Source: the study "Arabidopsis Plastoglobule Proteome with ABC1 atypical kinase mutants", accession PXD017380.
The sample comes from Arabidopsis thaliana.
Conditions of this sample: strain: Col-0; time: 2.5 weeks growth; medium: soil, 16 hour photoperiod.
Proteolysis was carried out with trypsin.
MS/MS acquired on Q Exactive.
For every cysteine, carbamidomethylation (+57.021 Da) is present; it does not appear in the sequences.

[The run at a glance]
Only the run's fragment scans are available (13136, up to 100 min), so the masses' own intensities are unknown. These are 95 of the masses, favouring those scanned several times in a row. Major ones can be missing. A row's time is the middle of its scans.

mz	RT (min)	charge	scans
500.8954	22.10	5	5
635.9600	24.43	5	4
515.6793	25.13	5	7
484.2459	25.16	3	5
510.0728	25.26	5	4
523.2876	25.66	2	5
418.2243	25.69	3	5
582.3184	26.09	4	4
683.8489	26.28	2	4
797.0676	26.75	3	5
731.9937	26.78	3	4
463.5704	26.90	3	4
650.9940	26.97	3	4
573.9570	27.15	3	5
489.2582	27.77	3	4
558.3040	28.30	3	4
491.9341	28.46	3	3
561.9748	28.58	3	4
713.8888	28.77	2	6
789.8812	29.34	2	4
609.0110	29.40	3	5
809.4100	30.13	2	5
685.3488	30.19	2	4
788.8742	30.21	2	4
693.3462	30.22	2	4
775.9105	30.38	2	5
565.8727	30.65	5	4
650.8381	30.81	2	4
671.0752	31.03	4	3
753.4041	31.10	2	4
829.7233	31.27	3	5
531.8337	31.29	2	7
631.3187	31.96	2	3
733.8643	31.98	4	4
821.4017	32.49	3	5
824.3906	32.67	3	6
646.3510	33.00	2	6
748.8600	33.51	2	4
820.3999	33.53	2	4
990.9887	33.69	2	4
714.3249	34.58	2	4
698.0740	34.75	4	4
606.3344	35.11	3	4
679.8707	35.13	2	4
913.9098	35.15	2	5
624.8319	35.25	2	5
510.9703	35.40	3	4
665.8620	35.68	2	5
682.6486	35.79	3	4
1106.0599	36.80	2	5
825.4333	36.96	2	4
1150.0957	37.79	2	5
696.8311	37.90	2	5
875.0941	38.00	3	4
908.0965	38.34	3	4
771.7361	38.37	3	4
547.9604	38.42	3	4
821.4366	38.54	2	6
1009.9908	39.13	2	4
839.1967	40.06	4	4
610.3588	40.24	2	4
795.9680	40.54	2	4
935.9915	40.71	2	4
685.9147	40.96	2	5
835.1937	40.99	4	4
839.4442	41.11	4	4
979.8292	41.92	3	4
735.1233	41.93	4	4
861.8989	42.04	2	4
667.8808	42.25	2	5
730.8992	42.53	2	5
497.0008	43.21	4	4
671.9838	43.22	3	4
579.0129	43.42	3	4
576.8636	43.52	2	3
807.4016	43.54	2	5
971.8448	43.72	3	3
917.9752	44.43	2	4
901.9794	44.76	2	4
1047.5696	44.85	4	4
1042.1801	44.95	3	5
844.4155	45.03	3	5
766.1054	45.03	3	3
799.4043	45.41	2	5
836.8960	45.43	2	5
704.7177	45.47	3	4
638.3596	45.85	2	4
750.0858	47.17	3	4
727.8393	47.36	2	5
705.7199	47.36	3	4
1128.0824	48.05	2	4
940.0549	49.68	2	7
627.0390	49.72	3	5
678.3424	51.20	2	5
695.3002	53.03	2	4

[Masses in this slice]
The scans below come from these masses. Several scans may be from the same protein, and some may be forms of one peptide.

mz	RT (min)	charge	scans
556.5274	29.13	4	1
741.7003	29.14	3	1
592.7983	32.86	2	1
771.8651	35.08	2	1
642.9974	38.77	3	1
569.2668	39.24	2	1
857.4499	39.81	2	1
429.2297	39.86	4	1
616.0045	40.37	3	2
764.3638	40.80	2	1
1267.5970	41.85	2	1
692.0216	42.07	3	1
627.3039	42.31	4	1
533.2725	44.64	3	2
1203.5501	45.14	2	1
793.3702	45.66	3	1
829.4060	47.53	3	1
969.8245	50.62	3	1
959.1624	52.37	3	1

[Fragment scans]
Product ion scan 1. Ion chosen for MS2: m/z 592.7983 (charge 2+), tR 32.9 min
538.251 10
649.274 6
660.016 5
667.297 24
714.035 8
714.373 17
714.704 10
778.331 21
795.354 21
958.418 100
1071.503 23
Peak labels: 538.251 [y4]; 667.297 [y5 +E]; 795.354 [y6 +Q]; 958.418 [y7 +Y]; 1071.503 [y8 +L]; 778.331 [y6-NH3]
Best hit: LLYQEEFDK
Posterior probability: 0.99

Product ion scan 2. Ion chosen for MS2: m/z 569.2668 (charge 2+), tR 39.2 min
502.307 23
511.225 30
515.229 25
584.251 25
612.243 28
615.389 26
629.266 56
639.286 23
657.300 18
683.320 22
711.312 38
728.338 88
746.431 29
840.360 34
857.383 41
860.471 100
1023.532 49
Peak labels: 515.229 [b4]; 629.266 [b5 +N]; 728.338 [b6 +V]; 857.383 [b7 +E]; 612.243 [b5-NH3]; 711.312 [b6-NH3]; 840.360 [b7-NH3]
Best hit: AEQWNVEVY
Posterior probability: 0.99

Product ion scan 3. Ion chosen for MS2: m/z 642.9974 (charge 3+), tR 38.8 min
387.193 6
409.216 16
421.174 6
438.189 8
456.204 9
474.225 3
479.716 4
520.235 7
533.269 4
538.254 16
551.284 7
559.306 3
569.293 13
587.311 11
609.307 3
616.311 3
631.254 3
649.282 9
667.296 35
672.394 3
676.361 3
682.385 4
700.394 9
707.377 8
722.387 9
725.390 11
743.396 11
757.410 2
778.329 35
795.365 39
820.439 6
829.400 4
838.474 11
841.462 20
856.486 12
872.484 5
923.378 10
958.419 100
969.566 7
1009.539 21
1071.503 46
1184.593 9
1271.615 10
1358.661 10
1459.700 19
Against scan 1, the neutral mass is about 742.39 Da heavier. Recurring here: that scan's y4, y5, y6, y7 and y8.
Peak labels: 409.216 [y3 +FDK]; 538.254 [y4 +E]; 667.296 [y5 +E]; 795.365 [y6 +Q]; 958.419 [y7 +Y]; 479.716 [y7++]; 1071.503 [y8 +L]; 1184.593 [y9 +L]; 1271.615 [y10 +S]; 1358.661 [y11 +S]; 1459.700 [y12 +T]; 829.400 [y14++ +PT]; 743.396 [b8]; 856.486 [b9 +L]; 969.566 [b10 +L]; 520.235 [y4-H2O]; 649.282 [y5-H2O]; 778.329 [y6-NH3]; 725.390 [b8-H2O]; 838.474 [b9-H2O]; 421.174 [internal-YQE]
Best hit: LGVPTTSSLLYQEEFDK
Posterior probability: 0.99

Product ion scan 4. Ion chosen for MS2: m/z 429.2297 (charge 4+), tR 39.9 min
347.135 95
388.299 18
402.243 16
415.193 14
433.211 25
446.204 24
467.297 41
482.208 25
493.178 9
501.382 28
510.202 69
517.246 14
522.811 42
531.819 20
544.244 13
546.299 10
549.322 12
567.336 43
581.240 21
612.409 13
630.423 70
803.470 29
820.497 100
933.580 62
Peak labels: 388.299 [y3 +LKK]; 501.382 [y4 +L]; 630.423 [y5 +E]; 820.497 [y6 +W(kyn)]; 933.580 [y7 +L]; 467.297 [y7++]; 531.819 [y8++ +E]; 567.336 [y9++ +A]; 402.243 [y10+++ +A]; 347.135 [b3 +M(ox)AQ]; 510.202 [b4 +Y]; 581.240 [b5 +A]; 612.409 [y5-H2O]; 803.470 [y6-NH3]; 522.811 [y8-H2O++]; 446.204 [b4-CH4SO]; 493.178 [b4-NH3]; 517.246 [b5-CH4SO]; 482.208 [a4]; 433.211 [internal-ELW(kyn)]; 546.299 [internal-LW(kyn)EL]
Best hit: M(ox)AQYAAELW(kyn)ELLKK
Posterior probability: 0.90

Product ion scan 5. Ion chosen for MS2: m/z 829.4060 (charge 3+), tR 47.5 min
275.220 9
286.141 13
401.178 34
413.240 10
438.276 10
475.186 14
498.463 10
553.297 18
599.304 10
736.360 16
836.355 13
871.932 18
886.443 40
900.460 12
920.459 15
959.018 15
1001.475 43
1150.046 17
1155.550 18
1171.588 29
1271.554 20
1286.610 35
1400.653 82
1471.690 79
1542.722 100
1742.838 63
Peak labels: 438.276 [y3 +YKK]; 553.297 [y4 +D]; 886.443 [y6 +WF]; 1001.475 [y7 +D]; 1171.588 [y9 +GI]; 1286.610 [y10 +D]; 1400.653 [y11 +N]; 1471.690 [y12 +A]; 736.360 [y12++]; 1542.722 [y13 +A]; 1742.838 [y15 +SL]; 871.932 [y15++]; 286.141 [b3 +GID]; 1150.046 [y20-NH3++]; 475.186 [internal-DDIM]
Best hit: GIDDIMVSLAANDGIDWFDYKK
Posterior probability: 0.99

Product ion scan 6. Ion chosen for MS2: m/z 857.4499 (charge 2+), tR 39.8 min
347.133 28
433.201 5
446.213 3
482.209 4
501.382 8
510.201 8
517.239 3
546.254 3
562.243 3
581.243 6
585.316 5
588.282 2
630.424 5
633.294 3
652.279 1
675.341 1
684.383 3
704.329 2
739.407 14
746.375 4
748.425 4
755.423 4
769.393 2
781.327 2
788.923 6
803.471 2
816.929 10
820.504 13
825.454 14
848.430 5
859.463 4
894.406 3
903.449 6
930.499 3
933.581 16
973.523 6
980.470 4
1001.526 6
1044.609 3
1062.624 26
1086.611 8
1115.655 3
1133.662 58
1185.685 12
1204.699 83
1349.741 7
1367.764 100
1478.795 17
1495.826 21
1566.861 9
The same neutral mass as scan 4, at another charge and at about the same time. Shared peaks include scan 4's b4, b5, y4, y5, y6 and y7.
Peak labels: 501.382 [y4]; 630.424 [y5 +E]; 820.504 [y6 +W(kyn)]; 933.581 [y7 +L]; 1062.624 [y8 +E]; 1133.662 [y9 +A]; 1204.699 [y10 +A]; 1367.764 [y11 +Y]; 684.383 [y11++]; 1495.826 [y12 +Q]; 748.425 [y12++]; 1566.861 [y13 +A]; 510.201 [b4]; 581.243 [b5 +A]; 652.279 [b6 +A]; 781.327 [b7 +E]; 894.406 [b8 +L]; 803.471 [y6-NH3]; 1044.609 [y8-H2O]; 1115.655 [y9-H2O]; 1349.741 [y11-H2O]; 1478.795 [y12-NH3]; 739.407 [y12-H2O++]; 588.282 [b6-CH4SO]; 482.209 [a4]; 825.454 [precursor-CH4SO++]
Best hit: M(ox)AQYAAELW(kyn)ELLKK
Posterior probability: 0.90

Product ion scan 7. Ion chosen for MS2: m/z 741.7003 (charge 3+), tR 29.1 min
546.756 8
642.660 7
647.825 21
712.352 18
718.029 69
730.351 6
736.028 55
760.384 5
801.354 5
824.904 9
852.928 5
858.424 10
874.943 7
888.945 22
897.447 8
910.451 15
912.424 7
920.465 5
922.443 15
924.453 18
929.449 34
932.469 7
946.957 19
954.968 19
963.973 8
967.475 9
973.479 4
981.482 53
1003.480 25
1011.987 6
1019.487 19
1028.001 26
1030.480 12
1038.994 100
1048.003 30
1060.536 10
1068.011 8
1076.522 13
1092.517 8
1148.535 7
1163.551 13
Peak labels: 1060.536 [y9]; 647.825 [y11++ +YA]; 1028.001 [y17++]; 1076.522 [y18++ +P]; 929.449 [b8]; 1092.517 [b9 +Y]; 546.756 [b9++]; 1163.551 [b10 +A]; 760.384 [b13++ +ISR]; 824.904 [b14++ +E]; 888.945 [b15++ +Q]; 924.453 [b16++ +A]; 981.482 [b17++ +N]; 1038.994 [b18++ +D]; 897.447 [y15-H2O++]; 954.968 [y16-NH3++]; 1019.487 [y17-NH3++]; 1068.011 [y18-NH3++]; 912.424 [b8-NH3]; 1030.480 [b18-NH3++]; 736.028 [precursor-NH3+++]
Best hit: APENFRVDYAISREQANDK
Posterior probability: 0.99

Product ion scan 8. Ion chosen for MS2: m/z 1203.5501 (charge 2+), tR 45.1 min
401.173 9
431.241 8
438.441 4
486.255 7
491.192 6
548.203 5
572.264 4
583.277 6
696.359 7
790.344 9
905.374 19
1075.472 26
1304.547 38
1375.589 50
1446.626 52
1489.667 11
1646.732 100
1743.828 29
Peak labels: 572.264 [y4]; 790.344 [y5 +W(diox)]; 905.374 [y6 +D]; 1075.472 [y8 +GI]; 1304.547 [y10 +ND]; 1375.589 [y11 +A]; 1446.626 [y12 +A]; 1646.732 [y14 +SL]; 401.173 [b4]; 696.359 [b7-CH4SO]
Best hit: GIDDIM(ox)VSLAANDGIDW(diox)FDYK
Posterior probability: 0.40

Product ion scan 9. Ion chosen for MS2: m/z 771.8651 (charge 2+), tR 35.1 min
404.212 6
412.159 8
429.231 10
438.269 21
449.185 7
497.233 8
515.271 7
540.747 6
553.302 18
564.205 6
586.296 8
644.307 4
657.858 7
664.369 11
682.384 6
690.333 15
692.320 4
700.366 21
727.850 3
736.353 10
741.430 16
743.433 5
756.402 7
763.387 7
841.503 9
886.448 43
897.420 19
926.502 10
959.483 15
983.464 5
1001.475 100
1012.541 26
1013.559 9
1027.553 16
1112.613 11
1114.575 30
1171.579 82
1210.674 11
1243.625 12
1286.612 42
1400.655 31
Relative to scan 5, this peptide measures about 943.48 Da lighter. The peaks in common include that scan's y3, y4, y6, y7, y9, y10, y11 and y12++.
Peak labels: 438.269 [y3 +YKK]; 553.302 [y4 +D]; 700.366 [y5 +F]; 886.448 [y6 +W]; 1001.475 [y7 +D]; 1114.575 [y8 +I]; 1171.579 [y9 +G]; 586.296 [y9++]; 1286.612 [y10 +D]; 1400.655 [y11 +N]; 736.353 [y12++ +A]; 983.464 [y7-H2O]; 692.320 [y11-NH3++]; 449.185 [internal-DWF]
Best hit: AANDGIDWFDYKK
Posterior probability: 0.99

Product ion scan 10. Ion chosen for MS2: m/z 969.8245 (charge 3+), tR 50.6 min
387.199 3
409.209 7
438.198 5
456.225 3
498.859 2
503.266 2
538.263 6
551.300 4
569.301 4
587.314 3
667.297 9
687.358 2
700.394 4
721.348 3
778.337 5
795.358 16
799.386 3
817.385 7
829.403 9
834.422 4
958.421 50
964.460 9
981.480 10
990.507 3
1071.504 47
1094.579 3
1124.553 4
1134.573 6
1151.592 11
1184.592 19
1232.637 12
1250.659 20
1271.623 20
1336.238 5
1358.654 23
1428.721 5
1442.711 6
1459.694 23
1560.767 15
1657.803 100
Compared with scan 3, the neutral mass is about 980.48 Da heavier. Shared peaks include scan 3's y6, y7, y8, y9, y10, y11, y12 and y14++.
Peak labels: 409.209 [y3 +FDK]; 667.297 [y5 +EE]; 795.358 [y6 +Q]; 958.421 [y7 +Y]; 1071.504 [y8 +L]; 1184.592 [y9 +L]; 1271.623 [y10 +S]; 1358.654 [y11 +S]; 1459.694 [y12 +T]; 1560.767 [y13 +T]; 1657.803 [y14 +P]; 829.403 [y14++]; 503.266 [b5]; 834.422 [b7 +W(diox)L]; 981.480 [b8 +F]; 1094.579 [b9 +L]; 1151.592 [b10 +G]; 1250.659 [b11 +V]; 778.337 [y6-NH3]; 721.348 [y12-H2O++]; 817.385 [b7-NH3]; 964.460 [b8-NH3]; 1134.573 [b10-NH3]; 1232.637 [b11-H2O]
Best hit: FNGLAW(diox)LFLGVPTTSSLLYQEEFDK
Posterior probability: 0.85

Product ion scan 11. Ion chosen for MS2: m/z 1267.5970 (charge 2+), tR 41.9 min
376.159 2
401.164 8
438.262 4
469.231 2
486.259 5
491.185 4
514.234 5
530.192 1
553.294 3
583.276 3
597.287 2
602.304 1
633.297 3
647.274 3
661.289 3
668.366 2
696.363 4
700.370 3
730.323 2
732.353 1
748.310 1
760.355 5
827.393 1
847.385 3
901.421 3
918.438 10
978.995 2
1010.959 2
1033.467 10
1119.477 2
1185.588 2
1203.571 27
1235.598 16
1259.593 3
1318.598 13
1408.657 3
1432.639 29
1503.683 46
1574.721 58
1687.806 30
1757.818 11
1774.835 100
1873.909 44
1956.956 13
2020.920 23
Peak labels: 553.294 [y4]; 700.370 [y5 +F]; 918.438 [y6 +W(diox)]; 1033.467 [y7 +D]; 1203.571 [y9 +GI]; 1318.598 [y10 +D]; 1432.639 [y11 +N]; 1503.683 [y12 +A]; 1574.721 [y13 +A]; 1687.806 [y14 +L]; 1774.835 [y15 +S]; 1873.909 [y16 +V]; 2020.920 [y17 +M(ox)]; 1010.959 [y17++]; 401.164 [b4]; 661.289 [b6 +IM(ox)]; 760.355 [b7 +V]; 847.385 [b8 +S]; 901.421 [y6-NH3]; 1757.818 [y15-NH3]; 597.287 [b6-CH4SO]; 696.363 [b7-CH4SO]; 633.297 [a6]; 1235.598 [precursor-CH4SO++]; 491.185 [internal-DDIM(ox)]
Best hit: GIDDIM(ox)VSLAANDGIDW(diox)FDYKK
Posterior probability: 0.65

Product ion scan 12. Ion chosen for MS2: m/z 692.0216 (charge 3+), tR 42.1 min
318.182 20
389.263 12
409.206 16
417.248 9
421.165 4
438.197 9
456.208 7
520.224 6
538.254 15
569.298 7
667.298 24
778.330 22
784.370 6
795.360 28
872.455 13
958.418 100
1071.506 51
Relative to scan 3, the neutral mass is about 147.07 Da heavier. The peaks in common include scan 3's y3, y4, y5, y6, y7 and y8.
Peak labels: 409.206 [y3 +FDK]; 538.254 [y4 +E]; 667.298 [y5 +E]; 795.360 [y6 +Q]; 958.418 [y7 +Y]; 1071.506 [y8 +L]; 318.182 [b3 +FLG]; 417.248 [b4 +V]; 778.330 [y6-NH3]; 872.455 [b9-H2O]
Best hit: FLGVPTTSSLLYQEEFDK
Posterior probability: 0.90

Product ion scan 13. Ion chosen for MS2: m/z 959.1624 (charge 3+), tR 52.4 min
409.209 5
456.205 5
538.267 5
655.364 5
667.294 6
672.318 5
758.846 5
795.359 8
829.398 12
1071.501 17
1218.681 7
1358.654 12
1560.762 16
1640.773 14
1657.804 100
Compared with scan 10, the neutral mass is about 31.99 Da lighter. Shared peaks include scan 10's y3, y5, y6, y8, y11, y13, y14 and y14++. Moved by the same mass: that scan's b11 to 1218.681.
Peak labels: 409.209 [y3 +FDK]; 667.294 [y5 +EE]; 795.359 [y6 +Q]; 1071.501 [y8 +LY]; 1358.654 [y11 +SSL]; 1560.762 [y13 +TT]; 1657.804 [y14 +P]; 829.398 [y14++]; 1218.681 [b11]; 1640.773 [y14-NH3]; 672.318 [b6-NH3]
Best hit: FNGLAWLFLGVPTTSSLLYQEEFDK
Posterior probability: 0.90

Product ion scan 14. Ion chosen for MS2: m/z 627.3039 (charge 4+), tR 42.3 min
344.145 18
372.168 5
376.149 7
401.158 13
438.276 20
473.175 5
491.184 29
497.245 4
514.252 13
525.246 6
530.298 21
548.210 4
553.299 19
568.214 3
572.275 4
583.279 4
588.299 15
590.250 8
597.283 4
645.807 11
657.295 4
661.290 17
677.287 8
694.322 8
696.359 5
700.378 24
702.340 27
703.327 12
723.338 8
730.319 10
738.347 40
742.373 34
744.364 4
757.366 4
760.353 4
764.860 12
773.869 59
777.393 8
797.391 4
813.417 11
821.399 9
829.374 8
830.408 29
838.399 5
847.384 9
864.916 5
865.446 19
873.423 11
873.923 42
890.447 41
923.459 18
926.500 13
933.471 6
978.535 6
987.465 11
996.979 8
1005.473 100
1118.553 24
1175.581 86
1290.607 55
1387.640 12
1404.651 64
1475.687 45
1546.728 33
Against scan 9, the neutral mass is about 963.47 Da heavier. The peaks in common include scan 9's y3, y4 and y5.
Peak labels: 438.276 [y3 +YKK]; 553.299 [y4 +D]; 700.378 [y5 +F]; 890.447 [y6 +W(kyn)]; 1005.473 [y7 +D]; 1118.553 [y8 +I]; 1175.581 [y9 +G]; 588.299 [y9++]; 1290.607 [y10 +D]; 645.807 [y10++]; 1404.651 [y11 +N]; 1475.687 [y12 +A]; 738.347 [y12++]; 1546.728 [y13 +A]; 773.869 [y13++]; 830.408 [y14++ +L]; 873.923 [y15++ +S]; 923.459 [y16++ +V]; 996.979 [y17++ +M(ox)]; 514.252 [b5]; 661.290 [b6 +M(ox)]; 760.353 [b7 +V]; 847.384 [b8 +S]; 873.423 [y6-NH3]; 987.465 [y7-H2O]; 694.322 [y11-NH3++]; 764.860 [y13-H2O++]; 821.399 [y14-H2O++]; 864.916 [y15-H2O++]; 696.359 [b7-CH4SO]; 829.374 [b8-H2O]; 344.145 [internal-IDD]; 491.184 [internal-DDIM(ox)]
Best hit: GIDDIM(ox)VSLAANDGIDW(kyn)FDYKK
Posterior probability: 0.90

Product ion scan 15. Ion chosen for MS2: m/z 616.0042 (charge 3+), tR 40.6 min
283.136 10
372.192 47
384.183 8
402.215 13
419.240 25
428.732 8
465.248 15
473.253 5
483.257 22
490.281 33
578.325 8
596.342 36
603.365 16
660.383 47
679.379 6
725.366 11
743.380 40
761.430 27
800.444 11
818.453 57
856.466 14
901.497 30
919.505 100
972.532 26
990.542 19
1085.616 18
Peak labels: 419.240 [y3 +PFR]; 490.281 [y4 +A]; 603.365 [y5 +I]; 660.383 [y6 +G]; 761.430 [y7 +T]; 818.453 [y8 +G]; 919.505 [y9 +T]; 990.542 [y10 +A]; 283.136 [b3 +PNA]; 384.183 [b4 +T]; 483.257 [b5 +V]; 596.342 [b6 +I]; 743.380 [b7 +M(ox)]; 856.466 [b8 +L]; 402.215 [y3-NH3]; 473.253 [y4-NH3]; 800.444 [y8-H2O]; 901.497 [y9-H2O]; 972.532 [y10-H2O]; 1085.616 [y11-H2O]; 465.248 [b5-H2O]; 578.325 [b6-H2O]; 679.379 [b7-CH4SO]; 725.366 [b7-H2O]
Best hit: PNATVIM(ox)LATGTGIAPFR
Posterior probability: 0.99

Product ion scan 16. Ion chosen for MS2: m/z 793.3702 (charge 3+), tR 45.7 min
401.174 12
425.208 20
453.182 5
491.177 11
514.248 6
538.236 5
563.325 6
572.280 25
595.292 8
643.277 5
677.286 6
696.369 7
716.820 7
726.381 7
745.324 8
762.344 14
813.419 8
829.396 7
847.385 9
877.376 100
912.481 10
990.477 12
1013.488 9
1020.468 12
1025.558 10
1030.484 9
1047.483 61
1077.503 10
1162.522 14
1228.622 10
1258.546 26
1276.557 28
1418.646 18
Against scan 14, the neutral mass is about 128.10 Da lighter. Shared peaks include scan 14's b5 and b8. Shifted by that mass: that scan's y4 to 425.208 (y3 here), y5 to 572.280 (y4 here), y6 to 762.344 (y5 here), y7 to 877.376 (y6 here), y8 to 990.477 (y7 here).
Peak labels: 425.208 [y3 +DYK]; 572.280 [y4 +F]; 762.344 [y5 +W(kyn)]; 877.376 [y6 +D]; 990.477 [y7 +I]; 1047.483 [y8 +G]; 1162.522 [y9 +D]; 1276.557 [y10 +N]; 1418.646 [y12 +AA]; 401.174 [b4]; 514.248 [b5 +I]; 847.385 [b8 +M(ox)VS]; 745.324 [y5-NH3]; 1258.546 [y10-H2O]; 643.277 [b6-H2O]; 829.396 [b8-H2O]; 1013.488 [b10-H2O]; 453.182 [internal-DW(kyn)F]
Best hit: GIDDIM(ox)VSLAANDGIDW(kyn)FDYK
Posterior probability: 0.90

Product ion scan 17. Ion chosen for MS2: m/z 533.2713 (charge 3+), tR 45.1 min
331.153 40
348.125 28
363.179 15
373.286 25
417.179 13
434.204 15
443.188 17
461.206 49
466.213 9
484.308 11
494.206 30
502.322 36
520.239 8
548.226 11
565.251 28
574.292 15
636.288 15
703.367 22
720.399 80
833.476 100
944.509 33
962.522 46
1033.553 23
Peak labels: 373.286 [y3 +LLK]; 502.322 [y4 +E]; 720.399 [y5 +W(diox)]; 833.476 [y6 +L]; 962.522 [y7 +E]; 1033.553 [y8 +A]; 494.206 [b4]; 565.251 [b5 +A]; 636.288 [b6 +A]; 484.308 [y4-H2O]; 703.367 [y5-NH3]; 944.509 [y7-H2O]; 548.226 [b5-NH3]; 466.213 [a4]; 434.204 [internal-AQYA]; 461.206 [internal-ELW(diox)]; 574.292 [internal-LW(diox)EL]
Best hit: MAQYAAELW(diox)ELLK
Posterior probability: 0.90

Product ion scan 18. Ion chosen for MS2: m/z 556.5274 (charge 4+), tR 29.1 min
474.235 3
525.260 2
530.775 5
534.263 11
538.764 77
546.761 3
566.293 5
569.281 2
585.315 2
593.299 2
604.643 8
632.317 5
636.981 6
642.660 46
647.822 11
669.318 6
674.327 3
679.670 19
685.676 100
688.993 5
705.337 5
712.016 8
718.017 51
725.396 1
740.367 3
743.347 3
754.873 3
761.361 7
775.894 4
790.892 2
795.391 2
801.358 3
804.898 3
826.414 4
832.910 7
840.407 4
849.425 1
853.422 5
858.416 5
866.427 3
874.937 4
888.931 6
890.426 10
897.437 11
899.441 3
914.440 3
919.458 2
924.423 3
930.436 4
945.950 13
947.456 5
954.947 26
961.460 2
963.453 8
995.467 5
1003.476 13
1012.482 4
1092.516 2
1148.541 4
The same neutral mass as scan 7, in a different charge state and at about the same time. The peaks in common include that scan's b9, b9++, b15++ and y11++.
Peak labels: 947.456 [y8]; 474.235 [y8++]; 530.775 [y9++ +I]; 566.293 [y10++ +A]; 647.822 [y11++ +Y]; 705.337 [y12++ +D]; 754.873 [y13++ +V]; 832.910 [y14++ +R]; 604.643 [y15+++ +F]; 642.660 [y16+++ +N]; 685.676 [y17+++ +E]; 718.017 [y18+++ +P]; 538.764 [y18++++]; 1092.516 [b9]; 546.761 [b9++]; 888.931 [b15++]; 930.436 [y8-NH3]; 897.437 [y15-H2O++]
Best hit: APENFRVDYAISREQANDK
Posterior probability: 0.99

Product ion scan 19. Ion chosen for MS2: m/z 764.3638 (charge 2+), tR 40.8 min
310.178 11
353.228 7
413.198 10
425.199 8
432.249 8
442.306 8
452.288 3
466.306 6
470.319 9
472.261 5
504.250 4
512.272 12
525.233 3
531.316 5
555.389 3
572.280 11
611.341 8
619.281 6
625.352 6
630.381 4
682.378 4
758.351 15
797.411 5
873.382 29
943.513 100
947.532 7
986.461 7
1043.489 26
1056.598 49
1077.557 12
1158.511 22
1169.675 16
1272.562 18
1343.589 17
Peak labels: 310.178 [y2 +YK]; 425.199 [y3 +D]; 572.280 [y4 +F]; 758.351 [y5 +W]; 873.382 [y6 +D]; 986.461 [y7 +I]; 1043.489 [y8 +G]; 1158.511 [y9 +D]; 1272.562 [y10 +N]; 1343.589 [y11 +A]; 525.233 [b6-NH3]
Best hit: LAANDGIDWFDYK
Posterior probability: 0.99

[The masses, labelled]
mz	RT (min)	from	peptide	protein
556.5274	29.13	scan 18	APENFRVDYAISREQANDK	LFNR2
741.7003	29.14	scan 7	APENFRVDYAISREQANDK	LFNR2
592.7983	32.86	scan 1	LLYQEEFDK	LFNR2
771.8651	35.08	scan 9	AANDGIDWFDYKK	LFNR2
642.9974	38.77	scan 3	LGVPTTSSLLYQEEFDK	LFNR2
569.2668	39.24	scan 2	AEQWNVEVY	LFNR2
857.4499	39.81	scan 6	M(ox)AQYAAELW(kyn)ELLKK	LFNR2
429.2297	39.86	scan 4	M(ox)AQYAAELW(kyn)ELLKK	LFNR2
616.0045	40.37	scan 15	PNATVIM(ox)LATGTGIAPFR	LFNR2
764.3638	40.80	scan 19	LAANDGIDWFDYK	LFNR2
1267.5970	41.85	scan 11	GIDDIM(ox)VSLAANDGIDW(diox)FDYKK (uncertain)	LFNR2, if the peptide is right
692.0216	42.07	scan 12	FLGVPTTSSLLYQEEFDK	LFNR2
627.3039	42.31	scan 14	GIDDIM(ox)VSLAANDGIDW(kyn)FDYKK	LFNR2
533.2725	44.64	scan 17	MAQYAAELW(diox)ELLK	LFNR2
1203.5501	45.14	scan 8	GIDDIM(ox)VSLAANDGIDW(diox)FDYK (only a guess)	LFNR2, if the peptide is right
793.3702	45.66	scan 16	GIDDIM(ox)VSLAANDGIDW(kyn)FDYK	LFNR2
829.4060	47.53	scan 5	GIDDIMVSLAANDGIDWFDYKK	LFNR2
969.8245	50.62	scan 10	FNGLAW(diox)LFLGVPTTSSLLYQEEFDK	LFNR2
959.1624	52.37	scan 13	FNGLAWLFLGVPTTSSLLYQEEFDK	LFNR2

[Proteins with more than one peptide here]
- Scans 1, 2, 3, 4, 5, 6, 7, 9, 10, 12, 13, 14, 15, 16, 17, 18 and 19: 13 peptides of Ferredoxin--NADP reductase, leaf isozyme 2, chloroplastic (LFNR2, Q8W493). These scans cover residues 216-233, 249-273, 278-296, 306-319, 335-356 and 361-369 of its 369 residues. Scans 8 and 11 may belong here too.